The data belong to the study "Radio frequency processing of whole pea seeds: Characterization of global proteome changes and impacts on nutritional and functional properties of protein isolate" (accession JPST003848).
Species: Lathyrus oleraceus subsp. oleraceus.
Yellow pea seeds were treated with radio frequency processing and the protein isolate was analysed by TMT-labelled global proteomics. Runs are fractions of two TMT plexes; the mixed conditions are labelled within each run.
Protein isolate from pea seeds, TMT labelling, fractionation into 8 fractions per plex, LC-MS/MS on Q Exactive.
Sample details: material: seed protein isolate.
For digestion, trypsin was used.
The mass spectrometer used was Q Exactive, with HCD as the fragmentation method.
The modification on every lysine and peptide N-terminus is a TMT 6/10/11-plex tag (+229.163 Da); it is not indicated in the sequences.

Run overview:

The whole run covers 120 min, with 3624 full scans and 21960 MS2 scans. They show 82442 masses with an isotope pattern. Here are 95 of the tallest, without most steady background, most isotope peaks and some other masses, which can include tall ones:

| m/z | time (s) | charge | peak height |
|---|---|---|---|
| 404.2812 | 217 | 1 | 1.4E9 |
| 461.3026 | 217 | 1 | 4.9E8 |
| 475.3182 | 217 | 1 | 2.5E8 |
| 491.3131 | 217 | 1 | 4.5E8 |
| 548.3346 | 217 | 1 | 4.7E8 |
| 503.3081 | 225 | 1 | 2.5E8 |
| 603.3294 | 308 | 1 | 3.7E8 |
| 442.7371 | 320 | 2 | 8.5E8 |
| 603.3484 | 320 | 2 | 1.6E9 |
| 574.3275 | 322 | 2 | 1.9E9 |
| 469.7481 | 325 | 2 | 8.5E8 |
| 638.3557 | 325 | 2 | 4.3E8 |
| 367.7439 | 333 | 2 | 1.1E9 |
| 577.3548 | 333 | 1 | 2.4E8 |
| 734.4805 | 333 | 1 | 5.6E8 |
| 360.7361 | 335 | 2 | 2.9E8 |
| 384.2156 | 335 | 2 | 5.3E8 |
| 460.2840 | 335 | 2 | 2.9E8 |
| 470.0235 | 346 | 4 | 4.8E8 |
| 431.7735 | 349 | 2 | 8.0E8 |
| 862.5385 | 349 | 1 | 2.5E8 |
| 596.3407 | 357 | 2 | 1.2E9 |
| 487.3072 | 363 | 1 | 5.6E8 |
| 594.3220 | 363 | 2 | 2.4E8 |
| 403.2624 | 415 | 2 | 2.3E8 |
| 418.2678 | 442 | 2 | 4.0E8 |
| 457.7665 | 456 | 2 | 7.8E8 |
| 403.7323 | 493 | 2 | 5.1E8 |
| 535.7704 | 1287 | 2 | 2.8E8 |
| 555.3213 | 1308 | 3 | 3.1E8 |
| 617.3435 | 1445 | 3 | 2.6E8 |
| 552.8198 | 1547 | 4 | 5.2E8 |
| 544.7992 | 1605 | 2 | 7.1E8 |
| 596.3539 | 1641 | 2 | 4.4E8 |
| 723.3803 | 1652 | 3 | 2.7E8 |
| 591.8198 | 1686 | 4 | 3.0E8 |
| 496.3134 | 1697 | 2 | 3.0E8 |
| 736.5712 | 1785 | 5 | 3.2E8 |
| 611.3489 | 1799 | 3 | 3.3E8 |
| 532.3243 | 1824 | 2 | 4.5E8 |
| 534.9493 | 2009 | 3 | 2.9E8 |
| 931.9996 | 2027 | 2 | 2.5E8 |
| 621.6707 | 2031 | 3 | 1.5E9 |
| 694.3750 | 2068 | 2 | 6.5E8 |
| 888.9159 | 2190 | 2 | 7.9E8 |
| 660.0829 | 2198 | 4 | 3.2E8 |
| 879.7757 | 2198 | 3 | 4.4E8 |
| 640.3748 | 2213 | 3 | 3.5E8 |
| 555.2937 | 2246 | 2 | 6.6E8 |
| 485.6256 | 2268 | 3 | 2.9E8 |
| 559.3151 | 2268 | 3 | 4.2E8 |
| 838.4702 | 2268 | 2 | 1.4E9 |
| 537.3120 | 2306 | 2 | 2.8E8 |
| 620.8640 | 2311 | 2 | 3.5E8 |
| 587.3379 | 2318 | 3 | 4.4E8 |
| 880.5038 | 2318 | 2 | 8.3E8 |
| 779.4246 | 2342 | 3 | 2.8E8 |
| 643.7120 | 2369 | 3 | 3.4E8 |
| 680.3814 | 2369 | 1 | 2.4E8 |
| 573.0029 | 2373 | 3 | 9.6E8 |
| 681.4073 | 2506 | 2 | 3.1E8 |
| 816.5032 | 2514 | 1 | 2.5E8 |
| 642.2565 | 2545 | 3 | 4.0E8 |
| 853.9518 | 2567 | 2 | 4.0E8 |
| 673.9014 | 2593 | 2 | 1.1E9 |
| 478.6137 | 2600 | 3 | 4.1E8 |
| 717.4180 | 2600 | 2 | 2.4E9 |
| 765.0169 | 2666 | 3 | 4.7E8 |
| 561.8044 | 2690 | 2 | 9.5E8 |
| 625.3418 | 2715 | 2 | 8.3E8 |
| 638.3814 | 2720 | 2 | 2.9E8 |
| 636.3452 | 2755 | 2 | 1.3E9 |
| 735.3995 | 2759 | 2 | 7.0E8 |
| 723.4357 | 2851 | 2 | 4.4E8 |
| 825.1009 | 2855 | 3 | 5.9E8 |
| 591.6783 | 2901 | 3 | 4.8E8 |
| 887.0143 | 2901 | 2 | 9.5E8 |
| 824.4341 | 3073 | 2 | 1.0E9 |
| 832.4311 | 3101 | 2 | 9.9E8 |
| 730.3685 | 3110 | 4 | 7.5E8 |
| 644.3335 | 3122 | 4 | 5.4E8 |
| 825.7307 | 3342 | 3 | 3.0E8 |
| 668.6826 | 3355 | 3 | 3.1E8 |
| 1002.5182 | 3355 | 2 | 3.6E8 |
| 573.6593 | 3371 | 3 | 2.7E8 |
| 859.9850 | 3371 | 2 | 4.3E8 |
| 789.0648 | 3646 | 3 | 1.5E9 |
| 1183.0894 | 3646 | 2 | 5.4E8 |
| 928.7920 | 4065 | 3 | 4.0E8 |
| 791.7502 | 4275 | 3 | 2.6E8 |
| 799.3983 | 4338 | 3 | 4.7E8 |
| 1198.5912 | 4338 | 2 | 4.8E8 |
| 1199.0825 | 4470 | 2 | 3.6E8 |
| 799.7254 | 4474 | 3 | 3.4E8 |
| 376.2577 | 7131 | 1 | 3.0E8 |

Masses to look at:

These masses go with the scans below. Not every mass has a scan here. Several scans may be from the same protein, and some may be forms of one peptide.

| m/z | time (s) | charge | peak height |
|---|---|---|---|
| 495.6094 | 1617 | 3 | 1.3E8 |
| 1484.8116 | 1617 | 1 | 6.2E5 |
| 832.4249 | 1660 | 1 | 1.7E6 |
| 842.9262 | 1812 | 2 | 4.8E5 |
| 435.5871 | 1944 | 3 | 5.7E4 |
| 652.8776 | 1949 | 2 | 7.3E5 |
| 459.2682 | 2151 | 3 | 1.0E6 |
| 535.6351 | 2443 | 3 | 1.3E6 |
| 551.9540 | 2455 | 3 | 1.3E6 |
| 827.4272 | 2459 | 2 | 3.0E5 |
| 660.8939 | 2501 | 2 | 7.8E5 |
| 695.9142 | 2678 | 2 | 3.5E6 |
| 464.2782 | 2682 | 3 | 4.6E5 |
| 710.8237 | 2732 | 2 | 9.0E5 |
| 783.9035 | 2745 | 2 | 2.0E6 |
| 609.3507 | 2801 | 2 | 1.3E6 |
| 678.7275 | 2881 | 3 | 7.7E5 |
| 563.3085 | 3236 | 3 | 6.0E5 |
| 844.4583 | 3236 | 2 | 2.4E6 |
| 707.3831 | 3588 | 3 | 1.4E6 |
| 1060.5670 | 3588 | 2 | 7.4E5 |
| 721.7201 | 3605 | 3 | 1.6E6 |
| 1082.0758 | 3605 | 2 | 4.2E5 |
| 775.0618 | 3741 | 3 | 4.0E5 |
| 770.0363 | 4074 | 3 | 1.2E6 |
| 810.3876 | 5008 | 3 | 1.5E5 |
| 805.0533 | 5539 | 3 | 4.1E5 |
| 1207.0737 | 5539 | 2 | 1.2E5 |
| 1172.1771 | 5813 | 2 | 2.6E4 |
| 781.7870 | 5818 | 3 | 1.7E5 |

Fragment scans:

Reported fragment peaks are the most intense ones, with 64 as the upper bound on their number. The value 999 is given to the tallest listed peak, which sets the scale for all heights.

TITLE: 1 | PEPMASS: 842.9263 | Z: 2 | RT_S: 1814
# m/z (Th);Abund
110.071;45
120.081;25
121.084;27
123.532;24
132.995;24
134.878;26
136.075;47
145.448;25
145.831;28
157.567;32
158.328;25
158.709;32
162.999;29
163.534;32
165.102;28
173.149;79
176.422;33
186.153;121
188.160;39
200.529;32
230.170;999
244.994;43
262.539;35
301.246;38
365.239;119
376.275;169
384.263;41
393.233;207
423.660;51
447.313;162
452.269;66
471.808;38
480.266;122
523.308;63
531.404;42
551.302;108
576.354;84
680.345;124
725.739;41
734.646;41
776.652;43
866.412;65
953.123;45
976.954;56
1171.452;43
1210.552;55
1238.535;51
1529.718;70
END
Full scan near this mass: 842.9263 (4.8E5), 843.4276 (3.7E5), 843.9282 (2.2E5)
Labelled peaks:
| m/z | ion |
|---|---|
| 376.275 | y1 +K |
| 447.313 | y2 +A |
| 576.354 | y3 +E |
| 393.233 | b1 +Y |
| 480.266 | b2 +S |
| 551.302 | b3 +A |
| 680.345 | b4 +E |
| 866.412 | b6 +GE |
| 1238.535 | b9 +NEE |
| 365.239 | a1 |
| 452.269 | a2 |
| 523.308 | a3 |
| 136.075 | imm Y |
| 230.170 | cleaved tag |
Possible peptides:
  YSAEGENEEAK (confidence 99%)

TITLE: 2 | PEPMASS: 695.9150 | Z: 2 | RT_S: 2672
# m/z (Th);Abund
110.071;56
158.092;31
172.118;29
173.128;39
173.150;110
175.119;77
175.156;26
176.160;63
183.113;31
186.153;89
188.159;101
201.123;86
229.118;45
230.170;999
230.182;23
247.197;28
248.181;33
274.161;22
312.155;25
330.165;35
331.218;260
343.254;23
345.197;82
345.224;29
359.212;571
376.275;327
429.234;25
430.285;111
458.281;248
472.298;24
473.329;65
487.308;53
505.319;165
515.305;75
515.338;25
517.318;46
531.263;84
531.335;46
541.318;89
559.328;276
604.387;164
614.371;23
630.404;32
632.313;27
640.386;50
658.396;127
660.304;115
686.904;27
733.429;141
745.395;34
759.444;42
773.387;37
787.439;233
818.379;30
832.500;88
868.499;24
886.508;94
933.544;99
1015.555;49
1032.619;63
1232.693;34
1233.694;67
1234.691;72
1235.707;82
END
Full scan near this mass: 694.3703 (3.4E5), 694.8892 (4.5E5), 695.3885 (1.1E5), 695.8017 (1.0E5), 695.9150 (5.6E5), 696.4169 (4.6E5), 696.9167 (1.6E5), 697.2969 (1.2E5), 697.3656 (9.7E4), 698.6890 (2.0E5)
Labelled peaks:
| m/z | ion |
|---|---|
| 376.275 | y1 +K |
| 505.319 | y2 +E |
| 604.387 | y3 +V |
| 733.429 | y4 +E |
| 832.500 | y5 +V |
| 933.544 | y6 +T |
| 1032.619 | y7 +V |
| 359.212 | b1 +E |
| 458.281 | b2 +V |
| 559.328 | b3 +T |
| 658.396 | b4 +V |
| 787.439 | b5 +E |
| 886.508 | b6 +V |
| 1015.555 | b7 +E |
| 487.308 | y2-H2O |
| 541.318 | b3-H2O |
| 640.386 | b4-H2O |
| 868.499 | b6-H2O |
| 331.218 | a1 |
| 430.285 | a2 |
| 531.335 | a3 |
| 630.404 | a4 |
| 759.444 | a5 |
| 686.904 | precursor-H2O(2+) |
| 173.128 | internal VT-CO |
| 183.113 | internal VT-H2O |
| 201.123 | internal VT |
| 229.118 | internal VE |
| 312.155 | internal TVE-H2O |
| 330.165 | internal TVE |
| 429.234 | internal VTVE |
| 230.170 | cleaved tag |
Possible peptides:
  EVTVEVEK (confidence 99%)

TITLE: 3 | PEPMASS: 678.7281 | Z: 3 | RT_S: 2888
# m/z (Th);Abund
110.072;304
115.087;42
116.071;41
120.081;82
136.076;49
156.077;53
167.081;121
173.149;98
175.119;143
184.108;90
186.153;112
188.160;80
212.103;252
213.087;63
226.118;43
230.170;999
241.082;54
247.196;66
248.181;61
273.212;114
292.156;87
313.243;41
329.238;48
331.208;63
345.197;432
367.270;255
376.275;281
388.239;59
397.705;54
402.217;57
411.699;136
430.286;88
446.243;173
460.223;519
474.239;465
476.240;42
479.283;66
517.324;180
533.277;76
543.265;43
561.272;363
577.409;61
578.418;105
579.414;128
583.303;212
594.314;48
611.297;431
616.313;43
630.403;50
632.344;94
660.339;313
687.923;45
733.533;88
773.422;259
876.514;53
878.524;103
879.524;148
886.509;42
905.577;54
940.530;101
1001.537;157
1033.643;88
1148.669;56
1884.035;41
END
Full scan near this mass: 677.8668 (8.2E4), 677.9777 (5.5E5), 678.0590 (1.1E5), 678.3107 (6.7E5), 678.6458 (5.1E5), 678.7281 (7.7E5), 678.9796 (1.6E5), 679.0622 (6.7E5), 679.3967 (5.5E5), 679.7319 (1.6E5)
Labelled peaks:
| m/z | ion |
|---|---|
| 376.275 | y1 +K |
| 733.533 | y2 +K |
| 367.270 | y2(2+) |
| 905.577 | y4 +GD |
| 1033.643 | y6 +GA |
| 517.324 | y6(2+) |
| 1148.669 | y7 +D |
| 687.923 | y9(2+) +IL |
| 345.197 | b1 +D |
| 460.223 | b2 +D |
| 561.272 | b3 +T |
| 660.339 | b4 +V |
| 773.422 | b5 +I |
| 886.509 | b6 +L |
| 1001.537 | b7 +D |
| 543.265 | b3-H2O |
| 533.277 | a3 |
| 632.344 | a4 |
| 230.170 | cleaved tag |
Possible peptides:
  DDTVILDGAGDKK (confidence 99%)

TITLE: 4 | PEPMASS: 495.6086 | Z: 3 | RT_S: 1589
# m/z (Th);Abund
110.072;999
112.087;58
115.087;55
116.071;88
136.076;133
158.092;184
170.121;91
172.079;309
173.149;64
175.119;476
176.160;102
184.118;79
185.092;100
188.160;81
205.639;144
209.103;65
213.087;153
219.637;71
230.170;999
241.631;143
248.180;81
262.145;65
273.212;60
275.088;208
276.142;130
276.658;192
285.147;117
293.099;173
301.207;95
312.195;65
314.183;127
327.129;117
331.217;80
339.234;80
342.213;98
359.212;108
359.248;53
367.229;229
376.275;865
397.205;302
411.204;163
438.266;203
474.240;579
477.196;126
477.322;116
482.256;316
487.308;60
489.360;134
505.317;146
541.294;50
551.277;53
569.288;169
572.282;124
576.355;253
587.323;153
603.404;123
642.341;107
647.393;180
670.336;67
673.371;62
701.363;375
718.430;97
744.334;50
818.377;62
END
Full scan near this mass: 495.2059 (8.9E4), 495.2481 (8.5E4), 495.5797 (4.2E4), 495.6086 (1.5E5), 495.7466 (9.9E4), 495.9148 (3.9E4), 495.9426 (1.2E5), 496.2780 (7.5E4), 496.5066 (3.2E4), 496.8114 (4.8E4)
Labelled peaks:
| m/z | ion |
|---|---|
| 376.275 | y1 +K |
| 489.360 | y2 +L |
| 603.404 | y3 +N |
| 718.430 | y4 +D |
| 367.229 | b1 +H |
| 184.118 | b1(2+) |
| 482.256 | b2 +D |
| 241.631 | b2(2+) |
| 569.288 | b3 +S |
| 285.147 | b3(2+) |
| 670.336 | b4 +T |
| 359.248 | y1-NH3 |
| 551.277 | b3-H2O |
| 276.142 | b3-H2O(2+) |
| 339.234 | a1 |
| 541.294 | a3 |
| 642.341 | a4 |
| 327.129 | internal PDN |
| 110.072 | imm H |
| 230.170 | cleaved tag |
Possible peptides:
  HDSTPDNLK (confidence 98%)
Probably mixed in: EDINHAAEK [z=3] - b2 474.240, y2 505.317, y3 576.355, b3 587.323, y4 647.393, b4 701.363

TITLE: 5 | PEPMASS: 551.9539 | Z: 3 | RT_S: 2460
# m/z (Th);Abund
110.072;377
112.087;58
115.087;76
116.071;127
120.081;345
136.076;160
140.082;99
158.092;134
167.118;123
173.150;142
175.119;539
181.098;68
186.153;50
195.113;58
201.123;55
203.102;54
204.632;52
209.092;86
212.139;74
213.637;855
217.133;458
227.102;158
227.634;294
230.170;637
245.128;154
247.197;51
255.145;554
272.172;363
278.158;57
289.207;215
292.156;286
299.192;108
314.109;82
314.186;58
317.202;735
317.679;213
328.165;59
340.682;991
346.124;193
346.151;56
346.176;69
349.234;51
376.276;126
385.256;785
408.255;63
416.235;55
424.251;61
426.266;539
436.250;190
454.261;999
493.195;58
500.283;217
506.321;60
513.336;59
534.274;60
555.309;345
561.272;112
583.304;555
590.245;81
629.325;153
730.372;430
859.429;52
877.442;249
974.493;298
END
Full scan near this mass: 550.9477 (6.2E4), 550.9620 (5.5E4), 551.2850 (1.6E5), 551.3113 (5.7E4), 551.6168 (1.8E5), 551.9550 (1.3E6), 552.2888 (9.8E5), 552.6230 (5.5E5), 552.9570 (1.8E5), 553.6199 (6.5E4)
Labelled peaks:
| m/z | ion |
|---|---|
| 175.119 | y1 +R |
| 272.172 | y2 +P |
| 385.256 | y3 +L |
| 500.283 | y4 +D |
| 629.325 | y5 +E |
| 730.372 | y6 +T |
| 877.442 | y7 +F |
| 974.493 | y8 +P |
| 317.202 | b1 +S |
| 454.261 | b2 +H |
| 227.634 | b2(2+) |
| 583.304 | b3 +E |
| 292.156 | b3(2+) |
| 340.682 | b4(2+) +P |
| 158.092 | y1-NH3 |
| 255.145 | y2-NH3 |
| 859.429 | y7-H2O |
| 436.250 | b2-H2O |
| 289.207 | a1 |
| 426.266 | a2 |
| 555.309 | a3 |
| 167.118 | internal PP-CO |
| 195.113 | internal PP |
| 209.092 | internal EP-H2O |
| 217.133 | internal PF-CO |
| 227.102 | internal EP |
| 245.128 | internal PF |
| 328.165 | internal PFT-H2O |
| 346.124 | internal TED |
| 346.176 | internal PFT |
| 493.195 | internal FTED |
| 590.245 | internal PFTED |
| 110.072 | imm H |
| 112.087 | imm R-NH3 |
| 120.081 | imm F |
| 230.170 | cleaved tag |
Possible peptides:
  SHEPPFTEDLPR (confidence 99%)

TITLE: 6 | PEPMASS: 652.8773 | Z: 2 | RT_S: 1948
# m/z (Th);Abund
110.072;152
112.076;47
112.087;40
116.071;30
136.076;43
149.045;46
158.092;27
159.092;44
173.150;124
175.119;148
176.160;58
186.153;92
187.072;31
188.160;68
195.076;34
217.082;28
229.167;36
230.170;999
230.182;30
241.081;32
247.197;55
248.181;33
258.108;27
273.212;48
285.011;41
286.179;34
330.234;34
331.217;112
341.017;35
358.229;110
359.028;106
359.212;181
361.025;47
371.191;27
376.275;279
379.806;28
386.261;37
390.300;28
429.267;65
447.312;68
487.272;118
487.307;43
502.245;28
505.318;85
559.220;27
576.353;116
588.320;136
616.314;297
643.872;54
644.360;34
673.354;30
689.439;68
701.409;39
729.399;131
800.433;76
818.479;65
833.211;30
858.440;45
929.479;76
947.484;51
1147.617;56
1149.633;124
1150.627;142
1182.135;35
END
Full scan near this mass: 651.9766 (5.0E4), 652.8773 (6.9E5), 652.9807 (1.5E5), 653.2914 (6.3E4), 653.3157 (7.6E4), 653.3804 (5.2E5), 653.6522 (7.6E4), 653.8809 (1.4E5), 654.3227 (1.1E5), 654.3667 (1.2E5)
Labelled peaks:
| m/z | ion |
|---|---|
| 376.275 | y1 +K |
| 505.318 | y2 +E |
| 576.353 | y3 +A |
| 689.439 | y4 +I |
| 818.479 | y5 +E |
| 359.212 | b1 +E |
| 487.272 | b2 +Q |
| 616.314 | b3 +E |
| 729.399 | b4 +I |
| 800.433 | b5 +A |
| 929.479 | b6 +E |
| 487.307 | y2-H2O |
| 331.217 | a1 |
| 588.320 | a3 |
| 643.872 | precursor-H2O(2+) |
| 644.360 | precursor-NH3(2+) |
| 371.191 | internal QEI |
| 230.170 | cleaved tag |
Possible peptides:
  EQEIAEK (confidence 98%)

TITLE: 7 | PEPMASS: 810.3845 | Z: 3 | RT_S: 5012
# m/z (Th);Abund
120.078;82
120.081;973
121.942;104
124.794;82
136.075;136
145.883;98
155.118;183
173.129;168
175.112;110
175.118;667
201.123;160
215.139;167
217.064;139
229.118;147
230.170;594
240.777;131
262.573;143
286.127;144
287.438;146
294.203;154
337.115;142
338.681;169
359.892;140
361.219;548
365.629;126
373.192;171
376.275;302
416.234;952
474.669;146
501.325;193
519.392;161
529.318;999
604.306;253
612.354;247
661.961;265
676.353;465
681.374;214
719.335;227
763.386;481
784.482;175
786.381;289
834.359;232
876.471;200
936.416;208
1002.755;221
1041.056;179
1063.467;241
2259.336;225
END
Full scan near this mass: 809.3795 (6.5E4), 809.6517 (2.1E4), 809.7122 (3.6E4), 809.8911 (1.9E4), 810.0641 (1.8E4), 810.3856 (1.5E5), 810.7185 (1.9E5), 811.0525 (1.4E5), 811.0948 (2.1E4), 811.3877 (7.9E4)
Labelled peaks:
| m/z | ion |
|---|---|
| 175.118 | y1 +R |
| 361.219 | y3 +SV |
| 604.306 | y5 +QD |
| 719.335 | y6 +D |
| 834.359 | y7 +D |
| 1063.467 | y9 +TQ |
| 416.234 | b2 +AD |
| 529.318 | b3 +I |
| 676.353 | b4 +M[Oxidation] |
| 763.386 | b5 +S |
| 876.471 | b6 +I |
| 612.354 | b4-CH4SO |
| 501.325 | a3 |
| 173.129 | internal SI-CO |
| 201.123 | internal SI |
| 215.139 | internal LT |
| 229.118 | internal DI |
| 120.081 | imm F |
| 230.170 | cleaved tag |
Possible peptides:
  ADIM[Oxidation]SIFDDLTQDDQDSVR (confidence 99%)

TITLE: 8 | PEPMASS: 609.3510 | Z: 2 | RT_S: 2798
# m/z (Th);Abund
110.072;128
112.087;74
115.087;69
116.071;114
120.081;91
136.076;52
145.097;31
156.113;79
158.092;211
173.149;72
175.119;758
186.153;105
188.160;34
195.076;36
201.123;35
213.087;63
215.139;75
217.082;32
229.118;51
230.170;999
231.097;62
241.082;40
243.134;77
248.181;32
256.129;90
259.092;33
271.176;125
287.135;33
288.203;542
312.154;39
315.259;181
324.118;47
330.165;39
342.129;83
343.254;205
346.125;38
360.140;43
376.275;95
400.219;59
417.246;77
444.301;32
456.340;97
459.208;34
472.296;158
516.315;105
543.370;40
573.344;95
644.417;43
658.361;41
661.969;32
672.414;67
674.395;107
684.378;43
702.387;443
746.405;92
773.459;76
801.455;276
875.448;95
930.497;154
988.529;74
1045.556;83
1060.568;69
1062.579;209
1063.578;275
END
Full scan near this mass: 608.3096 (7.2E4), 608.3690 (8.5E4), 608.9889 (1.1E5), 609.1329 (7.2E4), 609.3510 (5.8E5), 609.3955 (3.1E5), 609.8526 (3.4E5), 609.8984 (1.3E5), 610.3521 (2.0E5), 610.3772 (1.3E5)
Labelled peaks:
| m/z | ion |
|---|---|
| 175.119 | y1 +R |
| 288.203 | y2 +L |
| 417.246 | y3 +E |
| 516.315 | y4 +V |
| 746.405 | y6 +TE |
| 875.448 | y7 +E |
| 343.254 | b1 +L |
| 472.296 | b2 +E |
| 573.344 | b3 +T |
| 702.387 | b4 +E |
| 801.455 | b5 +V |
| 930.497 | b6 +E |
| 158.092 | y1-NH3 |
| 271.176 | y2-NH3 |
| 400.219 | y3-NH3 |
| 684.378 | b4-H2O |
| 315.259 | a1 |
| 444.301 | a2 |
| 674.395 | a4 |
| 773.459 | a5 |
| 201.123 | internal EV-CO |
| 213.087 | internal ET-H2O |
| 215.139 | internal EL-CO |
| 229.118 | internal EV |
| 231.097 | internal ET |
| 243.134 | internal EL |
| 312.154 | internal TEV-H2O |
| 330.165 | internal TEV |
| 342.129 | internal ETE-H2O |
| 360.140 | internal ETE |
| 459.208 | internal ETEV |
| 112.087 | imm R-NH3 |
| 230.170 | cleaved tag |
Possible peptides:
  LETEVELR (confidence 99%)

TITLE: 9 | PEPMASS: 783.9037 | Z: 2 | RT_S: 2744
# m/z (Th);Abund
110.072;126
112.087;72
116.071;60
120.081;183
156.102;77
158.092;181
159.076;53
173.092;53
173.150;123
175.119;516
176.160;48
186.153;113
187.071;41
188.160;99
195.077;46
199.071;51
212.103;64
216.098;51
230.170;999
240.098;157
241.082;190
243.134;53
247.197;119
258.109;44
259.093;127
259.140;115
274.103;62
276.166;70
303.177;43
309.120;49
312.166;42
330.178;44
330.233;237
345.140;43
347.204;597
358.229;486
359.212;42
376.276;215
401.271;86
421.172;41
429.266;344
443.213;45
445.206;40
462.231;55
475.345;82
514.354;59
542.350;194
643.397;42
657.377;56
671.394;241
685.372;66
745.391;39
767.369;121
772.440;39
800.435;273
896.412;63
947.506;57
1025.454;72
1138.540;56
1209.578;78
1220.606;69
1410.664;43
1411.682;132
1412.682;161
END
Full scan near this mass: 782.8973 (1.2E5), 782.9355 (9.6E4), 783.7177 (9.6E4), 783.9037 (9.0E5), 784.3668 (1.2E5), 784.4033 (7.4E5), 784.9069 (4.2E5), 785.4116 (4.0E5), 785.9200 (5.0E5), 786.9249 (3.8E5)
Labelled peaks:
| m/z | ion |
|---|---|
| 175.119 | y1 +R |
| 276.166 | y2 +T |
| 347.204 | y3 +A |
| 462.231 | y4 +D |
| 767.369 | y7 +FSA |
| 896.412 | y8 +E |
| 1025.454 | y9 +E |
| 1138.540 | y10 +I |
| 1209.578 | y11 +A |
| 358.229 | b1 +Q |
| 429.266 | b2 +A |
| 542.350 | b3 +I |
| 671.394 | b4 +E |
| 800.435 | b5 +E |
| 947.506 | b6 +F |
| 1220.606 | b9 +SAD |
| 158.092 | y1-NH3 |
| 259.140 | y2-NH3 |
| 330.178 | y3-NH3 |
| 445.206 | y4-NH3 |
| 330.233 | a1 |
| 401.271 | a2 |
| 514.354 | a3 |
| 643.397 | a4 |
| 772.440 | a5 |
| 159.076 | internal SA |
| 173.092 | internal AT |
| 187.071 | internal AD |
| 241.082 | internal EE-H2O |
| 243.134 | internal IE |
| 258.109 | internal ADA |
| 259.093 | internal EE |
| 274.103 | internal SAD |
| 345.140 | internal SADA |
| 421.172 | internal FSAD |
| 443.213 | internal AIEE |
| 112.087 | imm R-NH3 |
| 120.081 | imm F |
| 230.170 | cleaved tag |
Possible peptides:
  QAIEEFSADATR (confidence 99%)

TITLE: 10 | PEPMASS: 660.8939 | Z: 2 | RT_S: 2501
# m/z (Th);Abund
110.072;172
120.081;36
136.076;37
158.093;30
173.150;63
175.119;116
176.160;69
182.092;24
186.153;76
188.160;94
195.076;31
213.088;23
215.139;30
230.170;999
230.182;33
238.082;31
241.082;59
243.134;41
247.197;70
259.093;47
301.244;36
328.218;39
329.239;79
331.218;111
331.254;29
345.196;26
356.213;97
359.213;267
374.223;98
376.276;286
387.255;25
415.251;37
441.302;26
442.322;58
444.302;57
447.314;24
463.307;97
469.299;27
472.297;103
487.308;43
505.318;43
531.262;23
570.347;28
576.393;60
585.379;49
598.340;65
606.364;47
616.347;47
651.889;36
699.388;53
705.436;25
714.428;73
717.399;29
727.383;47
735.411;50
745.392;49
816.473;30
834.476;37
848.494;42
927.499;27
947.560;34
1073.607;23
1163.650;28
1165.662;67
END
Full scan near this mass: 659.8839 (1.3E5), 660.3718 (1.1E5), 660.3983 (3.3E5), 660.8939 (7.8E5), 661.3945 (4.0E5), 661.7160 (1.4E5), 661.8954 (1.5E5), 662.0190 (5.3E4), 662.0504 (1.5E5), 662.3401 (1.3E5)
Labelled peaks:
| m/z | ion |
|---|---|
| 376.276 | y1 +K |
| 505.318 | y2 +E |
| 606.364 | y3 +T |
| 735.411 | y4 +E |
| 848.494 | y5 +I |
| 359.213 | b1 +E |
| 472.297 | b2 +I |
| 585.379 | b3 +I |
| 714.428 | b4 +E |
| 487.308 | y2-H2O |
| 717.399 | y4-H2O |
| 331.218 | a1 |
| 444.302 | a2 |
| 230.170 | cleaved tag |
Possible peptides:
  EIIETEK via the M+1 peak (confidence 99%)

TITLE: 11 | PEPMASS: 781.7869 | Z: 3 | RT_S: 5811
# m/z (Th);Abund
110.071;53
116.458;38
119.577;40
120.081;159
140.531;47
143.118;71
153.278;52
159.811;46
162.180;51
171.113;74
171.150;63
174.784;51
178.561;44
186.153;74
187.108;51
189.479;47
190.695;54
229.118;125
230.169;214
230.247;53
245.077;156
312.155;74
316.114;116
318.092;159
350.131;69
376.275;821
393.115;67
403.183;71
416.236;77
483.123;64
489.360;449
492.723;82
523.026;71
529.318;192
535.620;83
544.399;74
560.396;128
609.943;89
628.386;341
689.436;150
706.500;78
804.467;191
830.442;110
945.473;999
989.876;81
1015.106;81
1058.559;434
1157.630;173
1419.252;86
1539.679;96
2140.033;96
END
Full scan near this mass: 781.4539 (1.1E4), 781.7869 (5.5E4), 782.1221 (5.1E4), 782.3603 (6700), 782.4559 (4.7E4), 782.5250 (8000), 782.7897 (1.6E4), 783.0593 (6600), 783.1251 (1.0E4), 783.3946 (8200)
Labelled peaks:
| m/z | ion |
|---|---|
| 376.275 | y1 +K |
| 489.360 | y2 +I |
| 560.396 | y3 +A |
| 689.436 | y4 +E |
| 804.467 | y5 +D |
| 416.236 | b2 +GE |
| 529.318 | b3 +L |
| 628.386 | b4 +V |
| 830.442 | b6 +SD |
| 945.473 | b7 +D |
| 1058.559 | b8 +L |
| 1157.630 | b9 +V |
| 143.118 | internal GI-CO |
| 171.113 | internal GI |
| 187.108 | internal VS |
| 229.118 | internal DL |
| 245.077 | internal DE |
| 316.114 | internal DEA |
| 318.092 | internal SDD |
| 230.169 | cleaved tag |
Possible peptides:
  GELVSDDLVVGIIDEAIK (confidence 99%)

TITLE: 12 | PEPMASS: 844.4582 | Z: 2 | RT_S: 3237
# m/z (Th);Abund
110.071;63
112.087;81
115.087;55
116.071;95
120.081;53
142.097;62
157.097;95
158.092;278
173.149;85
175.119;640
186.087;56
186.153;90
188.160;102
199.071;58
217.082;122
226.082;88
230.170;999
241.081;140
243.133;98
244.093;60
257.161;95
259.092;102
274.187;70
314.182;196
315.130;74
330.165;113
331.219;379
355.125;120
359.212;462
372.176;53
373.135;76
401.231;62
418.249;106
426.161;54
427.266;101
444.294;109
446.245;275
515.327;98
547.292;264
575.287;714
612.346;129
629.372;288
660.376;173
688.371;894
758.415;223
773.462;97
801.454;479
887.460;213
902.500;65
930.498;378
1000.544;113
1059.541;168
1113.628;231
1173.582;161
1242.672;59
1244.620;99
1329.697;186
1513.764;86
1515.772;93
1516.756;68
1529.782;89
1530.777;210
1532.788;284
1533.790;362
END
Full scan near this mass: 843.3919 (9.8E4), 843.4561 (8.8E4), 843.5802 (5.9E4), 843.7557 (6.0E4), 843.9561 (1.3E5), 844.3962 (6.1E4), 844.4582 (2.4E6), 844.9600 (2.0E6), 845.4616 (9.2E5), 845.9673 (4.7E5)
Labelled peaks:
| m/z | ion |
|---|---|
| 175.119 | y1 +R |
| 274.187 | y2 +V |
| 444.294 | y4 +LG |
| 515.327 | y5 +A |
| 629.372 | y6 +N |
| 758.415 | y7 +E |
| 887.460 | y8 +E |
| 1000.544 | y9 +I |
| 1113.628 | y10 +L |
| 1242.672 | y11 +E |
| 1329.697 | y12 +S |
| 359.212 | b1 +E |
| 446.245 | b2 +S |
| 575.287 | b3 +E |
| 688.371 | b4 +L |
| 801.454 | b5 +I |
| 930.498 | b6 +E |
| 1059.541 | b7 +E |
| 1173.582 | b8 +N |
| 1244.620 | b9 +A |
| 158.092 | y1-NH3 |
| 257.161 | y2-NH3 |
| 314.182 | y3-NH3 |
| 427.266 | y4-NH3 |
| 612.346 | y6-NH3 |
| 331.219 | a1 |
| 418.249 | a2 |
| 547.292 | a3 |
| 660.376 | a4 |
| 773.462 | a5 |
| 902.500 | a6 |
| 157.097 | internal GV |
| 186.087 | internal NA |
| 199.071 | internal SE-H2O |
| 217.082 | internal SE |
| 226.082 | internal EN-H2O |
| 241.081 | internal EE-H2O |
| 243.133 | internal EL |
| 244.093 | internal EN |
| 259.092 | internal EE |
| 315.130 | internal ENA |
| 330.165 | internal SEL |
| 355.125 | internal EEN-H2O |
| 372.176 | internal IEE |
| 373.135 | internal EEN |
| 112.087 | imm R-NH3 |
| 230.170 | cleaved tag |
Possible peptides:
  ESELIEENALGVR (confidence 99%)

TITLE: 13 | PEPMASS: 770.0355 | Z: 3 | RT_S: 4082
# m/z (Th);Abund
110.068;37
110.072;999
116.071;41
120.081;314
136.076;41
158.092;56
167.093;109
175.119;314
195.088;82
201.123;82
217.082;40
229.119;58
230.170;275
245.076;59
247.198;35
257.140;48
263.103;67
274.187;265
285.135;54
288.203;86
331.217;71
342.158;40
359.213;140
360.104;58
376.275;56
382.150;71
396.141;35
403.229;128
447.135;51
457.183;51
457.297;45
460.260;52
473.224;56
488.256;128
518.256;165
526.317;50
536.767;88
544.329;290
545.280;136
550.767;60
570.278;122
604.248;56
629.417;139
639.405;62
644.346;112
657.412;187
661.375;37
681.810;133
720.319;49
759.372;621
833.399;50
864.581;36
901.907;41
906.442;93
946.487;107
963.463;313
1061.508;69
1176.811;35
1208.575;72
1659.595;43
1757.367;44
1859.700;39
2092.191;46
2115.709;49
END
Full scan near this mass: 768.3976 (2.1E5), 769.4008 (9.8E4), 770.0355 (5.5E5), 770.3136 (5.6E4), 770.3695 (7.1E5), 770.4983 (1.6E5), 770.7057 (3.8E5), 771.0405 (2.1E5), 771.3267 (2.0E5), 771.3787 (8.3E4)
Labelled peaks:
| m/z | ion |
|---|---|
| 175.119 | y1 +R |
| 274.187 | y2 +V |
| 403.229 | y3 +E |
| 518.256 | y4 +D |
| 720.319 | y6 +SD |
| 833.399 | y7 +L |
| 946.487 | y8 +I |
| 1061.508 | y9 +D |
| 1208.575 | y10 +F |
| 359.213 | b1 +E |
| 488.256 | b2 +E |
| 545.280 | b3 +G |
| 644.346 | b4 +V |
| 759.372 | b5 +D |
| 906.442 | b6 +F |
| 963.463 | b7 +G |
| 550.767 | b8(2+) +H |
| 681.810 | b10(2+) +FD |
| 158.092 | y1-NH3 |
| 331.217 | a1 |
| 460.260 | a2 |
| 167.093 | internal GH-CO |
| 195.088 | internal GH |
| 201.123 | internal LS |
| 217.082 | internal DE-CO |
| 229.119 | internal DI |
| 245.076 | internal DE |
| 257.140 | internal HF-CO |
| 263.103 | internal DF |
| 285.135 | internal HF |
| 342.158 | internal FGH |
| 360.104 | internal DDE |
| 447.135 | internal SDDE |
| 457.183 | internal DFGH |
| 110.072 | imm H |
| 120.081 | imm F |
| 230.170 | cleaved tag |
Possible peptides:
  EEGVDFGHFDILSDDEVR (confidence 99%)

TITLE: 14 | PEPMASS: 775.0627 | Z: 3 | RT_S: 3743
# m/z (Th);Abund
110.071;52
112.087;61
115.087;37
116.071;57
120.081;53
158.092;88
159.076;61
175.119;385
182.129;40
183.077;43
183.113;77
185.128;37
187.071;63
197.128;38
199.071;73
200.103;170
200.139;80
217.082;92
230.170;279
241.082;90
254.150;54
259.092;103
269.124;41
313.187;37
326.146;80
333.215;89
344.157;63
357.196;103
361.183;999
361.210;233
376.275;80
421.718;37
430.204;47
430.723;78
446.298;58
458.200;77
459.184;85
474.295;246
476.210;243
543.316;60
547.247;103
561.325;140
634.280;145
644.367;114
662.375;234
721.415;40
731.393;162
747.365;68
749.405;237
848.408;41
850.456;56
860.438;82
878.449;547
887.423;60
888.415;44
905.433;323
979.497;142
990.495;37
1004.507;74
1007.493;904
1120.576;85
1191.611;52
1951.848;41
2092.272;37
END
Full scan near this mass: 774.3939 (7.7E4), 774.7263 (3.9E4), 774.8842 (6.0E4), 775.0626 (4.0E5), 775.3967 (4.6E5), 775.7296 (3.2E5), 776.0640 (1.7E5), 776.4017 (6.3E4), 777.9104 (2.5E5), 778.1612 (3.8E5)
Labelled peaks:
| m/z | ion |
|---|---|
| 175.119 | y1 +R |
| 361.183 | y3 +GE |
| 476.210 | y4 +N[Deamidated] |
| 547.247 | y5 +A |
| 634.280 | y6 +S |
| 747.365 | y7 +I |
| 848.408 | y8 +T |
| 905.433 | y9 +G |
| 1004.507 | y10 +V |
| 361.210 | b1 +M |
| 474.295 | b2 +I |
| 561.325 | b3 +S |
| 662.375 | b4 +T |
| 749.405 | b5 +S |
| 878.449 | b6 +E |
| 1007.493 | b7 +E |
| 1120.576 | b8 +I |
| 1191.611 | b9 +A |
| 158.092 | y1-NH3 |
| 344.157 | y3-NH3 |
| 458.200 | y4-H2O |
| 459.184 | y4-NH3 |
| 887.423 | y9-H2O |
| 543.316 | b3-H2O |
| 644.367 | b4-H2O |
| 731.393 | b5-H2O |
| 860.438 | b6-H2O |
| 333.215 | a1 |
| 446.298 | a2 |
| 721.415 | a5 |
| 850.456 | a6 |
| 979.497 | a7 |
| 159.076 | internal GT |
| 185.128 | internal IA |
| 187.071 | internal AN[Deamidated] |
| 199.071 | internal SE-H2O |
| 200.103 | internal AQ |
| 217.082 | internal SE |
| 241.082 | internal EE-H2O |
| 259.092 | internal EE |
| 313.187 | internal IAQ |
| 112.087 | imm R-NH3 |
| 230.170 | cleaved tag |
Possible peptides:
  MISTSEEIAQVGTISAN[Deamidated]GER (confidence 99%)

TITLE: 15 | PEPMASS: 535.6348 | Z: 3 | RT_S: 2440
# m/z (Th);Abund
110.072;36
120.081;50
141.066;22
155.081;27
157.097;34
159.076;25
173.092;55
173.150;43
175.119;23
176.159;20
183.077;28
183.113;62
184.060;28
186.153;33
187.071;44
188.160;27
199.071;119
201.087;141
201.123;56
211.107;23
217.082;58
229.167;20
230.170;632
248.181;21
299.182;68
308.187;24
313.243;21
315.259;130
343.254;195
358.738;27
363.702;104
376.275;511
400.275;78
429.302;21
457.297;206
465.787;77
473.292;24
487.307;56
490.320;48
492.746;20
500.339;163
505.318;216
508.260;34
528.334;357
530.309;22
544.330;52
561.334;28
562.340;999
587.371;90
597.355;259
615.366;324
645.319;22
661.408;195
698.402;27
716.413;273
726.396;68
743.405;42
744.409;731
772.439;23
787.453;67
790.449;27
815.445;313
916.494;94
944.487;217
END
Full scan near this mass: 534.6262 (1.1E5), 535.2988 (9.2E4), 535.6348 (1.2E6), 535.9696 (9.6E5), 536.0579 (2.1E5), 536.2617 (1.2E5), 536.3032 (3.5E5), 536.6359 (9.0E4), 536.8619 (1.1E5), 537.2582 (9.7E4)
Labelled peaks:
| m/z | ion |
|---|---|
| 376.275 | y1 +K |
| 505.318 | y2 +E |
| 562.340 | y3 +G |
| 661.408 | y4 +V |
| 790.449 | y5 +E |
| 343.254 | b1 +I |
| 400.275 | b2 +G |
| 457.297 | b3 +G |
| 528.334 | b4 +A |
| 615.366 | b5 +S |
| 744.409 | b6 +E |
| 815.445 | b7 +A |
| 944.487 | b8 +E |
| 487.307 | y2-H2O |
| 544.330 | y3-H2O |
| 772.439 | y5-H2O |
| 597.355 | b5-H2O |
| 726.396 | b6-H2O |
| 315.259 | a1 |
| 429.302 | a3 |
| 500.339 | a4 |
| 587.371 | a5 |
| 716.413 | a6 |
| 787.453 | a7 |
| 916.494 | a8 |
| 141.066 | internal AS-H2O |
| 157.097 | internal VG |
| 159.076 | internal AS |
| 173.092 | internal EA-CO |
| 183.077 | internal EA-H2O |
| 187.071 | internal GE |
| 199.071 | internal SE-H2O |
| 201.087 | internal EA |
| 217.082 | internal SE |
| 230.170 | cleaved tag |
Possible peptides:
  IGGASEAEVGEK (confidence 99%)

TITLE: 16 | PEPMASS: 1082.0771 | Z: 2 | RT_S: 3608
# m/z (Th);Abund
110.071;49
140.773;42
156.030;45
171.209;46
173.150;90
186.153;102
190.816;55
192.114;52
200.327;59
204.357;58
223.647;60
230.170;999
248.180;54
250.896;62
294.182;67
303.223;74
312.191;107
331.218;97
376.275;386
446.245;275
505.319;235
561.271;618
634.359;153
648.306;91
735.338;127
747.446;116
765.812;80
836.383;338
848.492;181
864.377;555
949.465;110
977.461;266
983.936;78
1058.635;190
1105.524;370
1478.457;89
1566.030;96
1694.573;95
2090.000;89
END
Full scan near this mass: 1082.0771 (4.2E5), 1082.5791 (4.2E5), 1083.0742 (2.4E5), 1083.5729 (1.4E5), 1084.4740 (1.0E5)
Labelled peaks:
| m/z | ion |
|---|---|
| 376.275 | y1 +K |
| 505.319 | y2 +E |
| 634.359 | y3 +E |
| 747.446 | y4 +L |
| 848.492 | y5 +T |
| 1058.635 | y7 +PL |
| 331.218 | b1 +T |
| 446.245 | b2 +D |
| 561.271 | b3 +D |
| 648.306 | b4 +S |
| 735.338 | b5 +S |
| 864.377 | b6 +E |
| 977.461 | b7 +L |
| 1105.524 | b8 +Q |
| 303.223 | a1 |
| 836.383 | a6 |
| 949.465 | a7 |
| 294.182 | internal PLT-H2O |
| 312.191 | internal PLT |
| 230.170 | cleaved tag |
Possible peptides:
  TDDSSELQPLTLEEK (confidence 99%)

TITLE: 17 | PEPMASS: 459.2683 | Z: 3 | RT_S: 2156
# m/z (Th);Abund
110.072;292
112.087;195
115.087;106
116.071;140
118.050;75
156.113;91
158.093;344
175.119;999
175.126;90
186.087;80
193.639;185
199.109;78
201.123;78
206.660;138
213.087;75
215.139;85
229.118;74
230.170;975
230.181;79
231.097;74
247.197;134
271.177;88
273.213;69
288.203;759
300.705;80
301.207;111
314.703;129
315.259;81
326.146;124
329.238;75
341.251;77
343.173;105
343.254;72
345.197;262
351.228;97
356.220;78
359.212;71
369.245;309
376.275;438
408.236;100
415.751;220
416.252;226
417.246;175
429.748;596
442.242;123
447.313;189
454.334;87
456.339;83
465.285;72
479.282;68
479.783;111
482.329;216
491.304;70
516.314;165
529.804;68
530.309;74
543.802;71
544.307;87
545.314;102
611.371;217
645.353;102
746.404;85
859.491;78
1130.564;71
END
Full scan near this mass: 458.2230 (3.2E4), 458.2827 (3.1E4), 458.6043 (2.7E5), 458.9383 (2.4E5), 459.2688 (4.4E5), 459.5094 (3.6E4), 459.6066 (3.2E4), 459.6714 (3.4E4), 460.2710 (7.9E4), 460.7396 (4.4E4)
Labelled peaks:
| m/z | ion |
|---|---|
| 175.119 | y1 +R |
| 288.203 | y2 +L |
| 417.246 | y3 +E |
| 516.314 | y4 +V |
| 645.353 | y5 +E |
| 746.404 | y6 +T |
| 193.639 | b1(2+) +R |
| 314.703 | b3(2+) +LE |
| 429.748 | b5(2+) +TE |
| 479.282 | b6(2+) +V |
| 543.802 | b7(2+) +E |
| 158.093 | y1-NH3 |
| 271.177 | y2-NH3 |
| 482.329 | b2-NH3 |
| 611.371 | b3-NH3 |
| 356.220 | b4-H2O(2+) |
| 112.087 | imm R-NH3 |
| 230.170 | cleaved tag |
| 479.783 | b6(2+) iso1 |
| 544.307 | b7(2+) iso1 |
Possible peptides:
  RLETEVELR via the M+2 peak (confidence 90%)

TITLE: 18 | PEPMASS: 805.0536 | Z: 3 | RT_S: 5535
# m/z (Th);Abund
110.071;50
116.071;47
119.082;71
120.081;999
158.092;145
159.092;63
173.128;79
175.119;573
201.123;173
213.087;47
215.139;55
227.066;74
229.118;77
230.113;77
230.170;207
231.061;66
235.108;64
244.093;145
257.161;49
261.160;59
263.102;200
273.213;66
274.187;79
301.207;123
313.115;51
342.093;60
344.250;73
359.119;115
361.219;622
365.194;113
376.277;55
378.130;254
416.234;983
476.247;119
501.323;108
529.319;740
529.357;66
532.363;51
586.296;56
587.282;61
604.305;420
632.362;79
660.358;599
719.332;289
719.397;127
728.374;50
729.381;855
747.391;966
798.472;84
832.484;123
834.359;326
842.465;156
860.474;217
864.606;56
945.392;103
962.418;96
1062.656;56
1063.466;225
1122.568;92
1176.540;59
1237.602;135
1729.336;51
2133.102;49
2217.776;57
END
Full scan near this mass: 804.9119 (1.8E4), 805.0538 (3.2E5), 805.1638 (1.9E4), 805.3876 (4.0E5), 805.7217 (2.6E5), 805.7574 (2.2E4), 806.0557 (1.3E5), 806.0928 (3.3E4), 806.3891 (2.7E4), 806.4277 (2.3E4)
Against scan 7, this peptide measures about 15.99 Da lighter. The peaks in common include scan 7's b2, b3, y1, y3, y5, y6, y7 and y9. Shifted by that mass: scan 7's b4 to 660.358, b5 to 747.391, b6 to 860.474.
Labelled peaks:
| m/z | ion |
|---|---|
| 175.119 | y1 +R |
| 274.187 | y2 +V |
| 361.219 | y3 +S |
| 476.247 | y4 +D |
| 604.305 | y5 +Q |
| 719.332 | y6 +D |
| 834.359 | y7 +D |
| 962.418 | y8 +Q |
| 1063.466 | y9 +T |
| 1176.540 | y10 +L |
| 301.207 | b1 +A |
| 416.234 | b2 +D |
| 529.319 | b3 +I |
| 660.358 | b4 +M |
| 747.391 | b5 +S |
| 860.474 | b6 +I |
| 1122.568 | b8 +FD |
| 1237.602 | b9 +D |
| 158.092 | y1-NH3 |
| 257.161 | y2-NH3 |
| 230.113 | y4-NH3(2+) |
| 586.296 | y5-H2O |
| 587.282 | y5-NH3 |
| 945.392 | y8-NH3 |
| 729.381 | b5-H2O |
| 842.465 | b6-H2O |
| 273.213 | a1 |
| 501.323 | a3 |
| 632.362 | a4 |
| 719.397 | a5 |
| 832.484 | a6 |
| 173.128 | internal SI-CO |
| 201.123 | internal SI |
| 215.139 | internal LT |
| 229.118 | internal DI |
| 231.061 | internal DD |
| 235.108 | internal FD-CO |
| 244.093 | internal QD |
| 261.160 | internal IF |
| 263.102 | internal FD |
| 359.119 | internal QDD |
| 378.130 | internal FDD |
| 120.081 | imm F |
| 230.170 | cleaved tag |
Possible peptides:
  ADIMSIFDDLTQDDQDSVR (confidence 99%)

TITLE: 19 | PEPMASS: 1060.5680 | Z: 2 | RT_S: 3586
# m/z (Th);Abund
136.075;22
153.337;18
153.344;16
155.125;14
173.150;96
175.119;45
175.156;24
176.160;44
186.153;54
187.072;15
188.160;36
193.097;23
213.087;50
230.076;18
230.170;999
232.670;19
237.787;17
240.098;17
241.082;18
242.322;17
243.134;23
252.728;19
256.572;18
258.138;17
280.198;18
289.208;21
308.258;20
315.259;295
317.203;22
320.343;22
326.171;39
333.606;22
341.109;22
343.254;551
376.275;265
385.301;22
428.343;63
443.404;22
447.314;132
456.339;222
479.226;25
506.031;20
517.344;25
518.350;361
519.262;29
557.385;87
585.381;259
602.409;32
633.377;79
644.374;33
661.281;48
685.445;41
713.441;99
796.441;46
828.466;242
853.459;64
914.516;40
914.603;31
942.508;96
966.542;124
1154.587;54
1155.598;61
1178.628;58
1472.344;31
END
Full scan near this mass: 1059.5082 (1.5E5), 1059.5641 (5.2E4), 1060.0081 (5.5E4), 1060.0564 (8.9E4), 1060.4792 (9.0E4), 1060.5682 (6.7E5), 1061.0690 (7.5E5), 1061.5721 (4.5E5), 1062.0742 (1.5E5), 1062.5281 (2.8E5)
Labelled peaks:
| m/z | ion |
|---|---|
| 376.275 | y1 +K |
| 447.314 | y2 +A |
| 518.350 | y3 +A |
| 633.377 | y4 +D |
| 796.441 | y5 +Y |
| 853.459 | y6 +G |
| 966.542 | y7 +L |
| 1178.628 | y9 +PD |
| 343.254 | b1 +L |
| 456.339 | b2 +L |
| 585.381 | b3 +E |
| 713.441 | b4 +Q |
| 828.466 | b5 +D |
| 942.508 | b6 +N |
| 1154.587 | b8 +PD |
| 315.259 | a1 |
| 428.343 | a2 |
| 557.385 | a3 |
| 685.445 | a4 |
| 914.516 | a6 |
| 187.072 | internal DA |
| 213.087 | internal PD |
| 230.076 | internal DN |
| 243.134 | internal LE |
| 326.171 | internal PDL |
| 661.281 | internal PDLGYD |
| 136.075 | imm Y |
| 230.170 | cleaved tag |
| 1155.598 | b8 iso1 |
Possible peptides:
  LLEQDNPDLGYDAAK (confidence 99%)

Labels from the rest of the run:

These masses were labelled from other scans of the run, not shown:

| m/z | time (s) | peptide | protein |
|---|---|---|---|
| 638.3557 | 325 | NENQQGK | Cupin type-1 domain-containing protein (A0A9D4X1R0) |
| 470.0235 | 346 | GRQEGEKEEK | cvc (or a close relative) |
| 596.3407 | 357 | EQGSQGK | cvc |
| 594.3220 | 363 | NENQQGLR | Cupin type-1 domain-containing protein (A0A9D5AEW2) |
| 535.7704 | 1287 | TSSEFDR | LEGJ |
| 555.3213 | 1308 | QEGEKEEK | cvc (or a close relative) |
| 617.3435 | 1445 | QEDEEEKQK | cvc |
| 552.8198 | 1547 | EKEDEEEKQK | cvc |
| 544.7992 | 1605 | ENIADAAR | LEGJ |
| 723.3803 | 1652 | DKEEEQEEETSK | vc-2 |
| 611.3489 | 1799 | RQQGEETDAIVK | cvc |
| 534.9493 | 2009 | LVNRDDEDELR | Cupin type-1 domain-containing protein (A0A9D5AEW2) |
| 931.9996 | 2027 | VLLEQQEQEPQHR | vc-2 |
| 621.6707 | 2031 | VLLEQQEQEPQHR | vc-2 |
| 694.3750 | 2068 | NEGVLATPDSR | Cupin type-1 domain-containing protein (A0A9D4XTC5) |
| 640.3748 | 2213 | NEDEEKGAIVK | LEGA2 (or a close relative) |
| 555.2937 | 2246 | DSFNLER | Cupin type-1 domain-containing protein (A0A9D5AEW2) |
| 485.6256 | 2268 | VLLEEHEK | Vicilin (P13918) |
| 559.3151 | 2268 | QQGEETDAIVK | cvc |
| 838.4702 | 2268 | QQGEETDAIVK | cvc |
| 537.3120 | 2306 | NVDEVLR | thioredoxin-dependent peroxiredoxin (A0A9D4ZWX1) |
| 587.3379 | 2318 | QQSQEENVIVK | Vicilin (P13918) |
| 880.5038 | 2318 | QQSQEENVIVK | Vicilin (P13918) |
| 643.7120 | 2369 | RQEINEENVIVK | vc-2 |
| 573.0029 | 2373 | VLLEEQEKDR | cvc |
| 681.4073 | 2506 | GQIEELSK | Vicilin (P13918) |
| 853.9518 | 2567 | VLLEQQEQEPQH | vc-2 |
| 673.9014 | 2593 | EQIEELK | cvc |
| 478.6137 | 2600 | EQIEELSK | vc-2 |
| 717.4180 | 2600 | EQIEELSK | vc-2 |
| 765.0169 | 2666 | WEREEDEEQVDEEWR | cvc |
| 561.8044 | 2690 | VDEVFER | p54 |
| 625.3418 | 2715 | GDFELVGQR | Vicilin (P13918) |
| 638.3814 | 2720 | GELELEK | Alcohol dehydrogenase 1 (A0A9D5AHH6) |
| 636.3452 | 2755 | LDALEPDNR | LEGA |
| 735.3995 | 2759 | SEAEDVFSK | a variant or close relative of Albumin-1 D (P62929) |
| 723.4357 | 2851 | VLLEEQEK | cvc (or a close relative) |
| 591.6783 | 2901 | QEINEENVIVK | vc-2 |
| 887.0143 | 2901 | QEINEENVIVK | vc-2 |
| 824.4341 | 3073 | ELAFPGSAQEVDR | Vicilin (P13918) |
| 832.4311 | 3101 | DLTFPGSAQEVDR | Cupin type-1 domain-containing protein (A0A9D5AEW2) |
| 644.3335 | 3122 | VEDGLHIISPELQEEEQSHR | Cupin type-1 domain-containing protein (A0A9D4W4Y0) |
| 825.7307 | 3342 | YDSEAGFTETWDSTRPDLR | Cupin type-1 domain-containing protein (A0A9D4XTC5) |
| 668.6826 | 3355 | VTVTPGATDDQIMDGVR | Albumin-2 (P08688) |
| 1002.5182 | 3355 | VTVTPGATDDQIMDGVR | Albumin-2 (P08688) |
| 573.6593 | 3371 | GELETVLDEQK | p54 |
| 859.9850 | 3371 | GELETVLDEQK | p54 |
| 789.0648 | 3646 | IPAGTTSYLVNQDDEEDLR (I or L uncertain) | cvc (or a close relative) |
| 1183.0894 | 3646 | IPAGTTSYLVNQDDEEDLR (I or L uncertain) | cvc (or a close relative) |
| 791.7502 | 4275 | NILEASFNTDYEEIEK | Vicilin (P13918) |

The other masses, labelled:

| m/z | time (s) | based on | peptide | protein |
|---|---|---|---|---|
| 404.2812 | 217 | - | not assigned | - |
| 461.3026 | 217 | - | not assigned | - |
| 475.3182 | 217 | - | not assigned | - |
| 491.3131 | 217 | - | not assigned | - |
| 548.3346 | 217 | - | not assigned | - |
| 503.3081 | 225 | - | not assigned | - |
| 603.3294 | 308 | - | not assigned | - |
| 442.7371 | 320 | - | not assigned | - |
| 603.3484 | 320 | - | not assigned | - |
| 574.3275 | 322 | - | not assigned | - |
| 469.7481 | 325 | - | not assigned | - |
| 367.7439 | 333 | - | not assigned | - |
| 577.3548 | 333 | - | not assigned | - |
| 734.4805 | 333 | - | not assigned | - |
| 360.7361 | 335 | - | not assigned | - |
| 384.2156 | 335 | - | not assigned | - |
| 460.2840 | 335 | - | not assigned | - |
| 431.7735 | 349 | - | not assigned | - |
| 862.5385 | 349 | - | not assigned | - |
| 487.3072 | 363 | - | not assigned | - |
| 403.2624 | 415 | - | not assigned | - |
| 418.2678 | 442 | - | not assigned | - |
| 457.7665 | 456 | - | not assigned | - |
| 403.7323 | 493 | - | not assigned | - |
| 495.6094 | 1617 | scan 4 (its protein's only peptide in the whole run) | HDSTPDNLK | DOMON domain-containing protein (A0A9D4XL45) (rests on one peptide) |
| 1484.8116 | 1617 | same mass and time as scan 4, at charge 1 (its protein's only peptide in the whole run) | HDSTPDNLK | DOMON domain-containing protein (A0A9D4XL45) (rests on one peptide) |
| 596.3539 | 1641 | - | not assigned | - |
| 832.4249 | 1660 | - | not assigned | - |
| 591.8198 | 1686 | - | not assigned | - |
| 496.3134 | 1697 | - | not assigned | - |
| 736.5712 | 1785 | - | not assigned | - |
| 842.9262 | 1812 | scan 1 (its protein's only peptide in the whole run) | YSAEGENEEAK | Fructose-bisphosphate aldolase (A0A9D4WGV9) (rests on one peptide) |
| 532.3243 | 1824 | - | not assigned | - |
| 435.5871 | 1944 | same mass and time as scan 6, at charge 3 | EQEIAEK | Eukaryotic translation initiation factor 3 subunit A (A0A9D4XU20) |
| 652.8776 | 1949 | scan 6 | EQEIAEK | Eukaryotic translation initiation factor 3 subunit A (A0A9D4XU20) |
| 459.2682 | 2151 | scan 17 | RLETEVELR via the M+2 peak | Eukaryotic translation initiation factor 3 subunit A (A0A9D4XU20) |
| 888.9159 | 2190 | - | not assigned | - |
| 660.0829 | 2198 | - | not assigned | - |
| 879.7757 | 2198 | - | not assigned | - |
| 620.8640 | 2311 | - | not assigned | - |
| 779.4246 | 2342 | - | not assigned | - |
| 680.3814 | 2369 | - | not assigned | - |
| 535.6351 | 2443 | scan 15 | IGGASEAEVGEK | Chaperonin CPN60-2, mitochondrial (A0A9D5ABC0) |
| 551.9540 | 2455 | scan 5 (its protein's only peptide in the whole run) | SHEPPFTEDLPR | Mitochondrial peripheral inner membrane protein (A0A9D4WPD0) (rests on one peptide) |
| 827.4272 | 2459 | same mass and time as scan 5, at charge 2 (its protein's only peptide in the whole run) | SHEPPFTEDLPR | Mitochondrial peripheral inner membrane protein (A0A9D4WPD0) (rests on one peptide) |
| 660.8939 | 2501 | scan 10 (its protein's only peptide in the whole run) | EIIETEK via the M+1 peak | Glycosyltransferase (A0A9D5BI63) (rests on one peptide) |
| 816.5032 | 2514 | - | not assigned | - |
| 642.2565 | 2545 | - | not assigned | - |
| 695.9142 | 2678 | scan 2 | EVTVEVEK | adenylate kinase (A0A9D5AS10) |
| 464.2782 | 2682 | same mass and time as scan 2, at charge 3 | EVTVEVEK | adenylate kinase (A0A9D5AS10) |
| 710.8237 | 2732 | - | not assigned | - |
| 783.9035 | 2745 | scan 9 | QAIEEFSADATR | leucine--tRNA ligase (A0A9D5AIW8) |
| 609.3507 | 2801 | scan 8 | LETEVELR | Eukaryotic translation initiation factor 3 subunit A (A0A9D4XU20) |
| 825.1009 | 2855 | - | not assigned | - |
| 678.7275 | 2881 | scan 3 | DDTVILDGAGDKK | Chaperonin CPN60-2, mitochondrial (A0A9D5ABC0) |
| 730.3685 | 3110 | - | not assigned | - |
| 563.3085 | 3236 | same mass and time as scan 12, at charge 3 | ESELIEENALGVR | isopentenyl-diphosphate Delta-isomerase (A0A9D4Y0M5) |
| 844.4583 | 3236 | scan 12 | ESELIEENALGVR | isopentenyl-diphosphate Delta-isomerase (A0A9D4Y0M5) |
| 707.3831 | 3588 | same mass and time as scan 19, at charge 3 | LLEQDNPDLGYDAAK | Chaperonin CPN60-2, mitochondrial (A0A9D5ABC0) |
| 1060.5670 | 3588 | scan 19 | LLEQDNPDLGYDAAK | Chaperonin CPN60-2, mitochondrial (A0A9D5ABC0) |
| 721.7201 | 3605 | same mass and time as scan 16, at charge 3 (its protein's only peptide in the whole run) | TDDSSELQPLTLEEK | Uncharacterized protein (A0A9D4XRX0) (rests on one peptide) |
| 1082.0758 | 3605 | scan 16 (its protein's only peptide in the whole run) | TDDSSELQPLTLEEK | Uncharacterized protein (A0A9D4XRX0) (rests on one peptide) |
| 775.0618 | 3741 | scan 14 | MISTSEEIAQVGTISAN[Deamidated]GER | Chaperonin CPN60-2, mitochondrial (A0A9D5ABC0) |
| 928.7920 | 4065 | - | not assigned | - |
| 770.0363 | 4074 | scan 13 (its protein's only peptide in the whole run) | EEGVDFGHFDILSDDEVR | Monothiol glutaredoxin-S17 (A0A9D4VMA8) (rests on one peptide) |
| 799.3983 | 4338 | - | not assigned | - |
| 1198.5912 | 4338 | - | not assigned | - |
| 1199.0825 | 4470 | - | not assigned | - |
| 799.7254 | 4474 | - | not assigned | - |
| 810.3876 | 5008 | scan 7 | ADIM[Oxidation]SIFDDLTQDDQDSVR | Phosphatase PP2A regulatory subunit A/Splicing factor 3B subunit 1-like HEAT repeat domain-containing protein (A0A9D4WGY5) |
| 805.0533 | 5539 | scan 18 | ADIMSIFDDLTQDDQDSVR | Phosphatase PP2A regulatory subunit A/Splicing factor 3B subunit 1-like HEAT repeat domain-containing protein (A0A9D4WGY5) |
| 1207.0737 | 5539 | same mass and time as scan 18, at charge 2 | ADIMSIFDDLTQDDQDSVR | Phosphatase PP2A regulatory subunit A/Splicing factor 3B subunit 1-like HEAT repeat domain-containing protein (A0A9D4WGY5) |
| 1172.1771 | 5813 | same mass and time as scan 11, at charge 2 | GELVSDDLVVGIIDEAIK | adenylate kinase (A0A9D5AS10) |
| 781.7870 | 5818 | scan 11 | GELVSDDLVVGIIDEAIK | adenylate kinase (A0A9D5AS10) |
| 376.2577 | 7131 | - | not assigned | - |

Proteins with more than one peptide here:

- Scans 2 and 11: 2 peptides of adenylate kinase (KIW84_042018, A0A9D5AS10). These scans cover residues 85-102 and 232-239 of its 243 residues.
- Scans 3, 14, 15 and 19: 4 peptides of Chaperonin CPN60-2, mitochondrial (KIW84_064624, A0A9D5ABC0). These scans cover residues 168-187, 359-371, 412-423 and 500-514 of its 579 residues.
- Scans 6, 8 and 17: 3 peptides of Eukaryotic translation initiation factor 3 subunit A (KIW84_031807, A0A9D4XU20). These scans cover residues 607-615 and 844-850 of its 956 residues.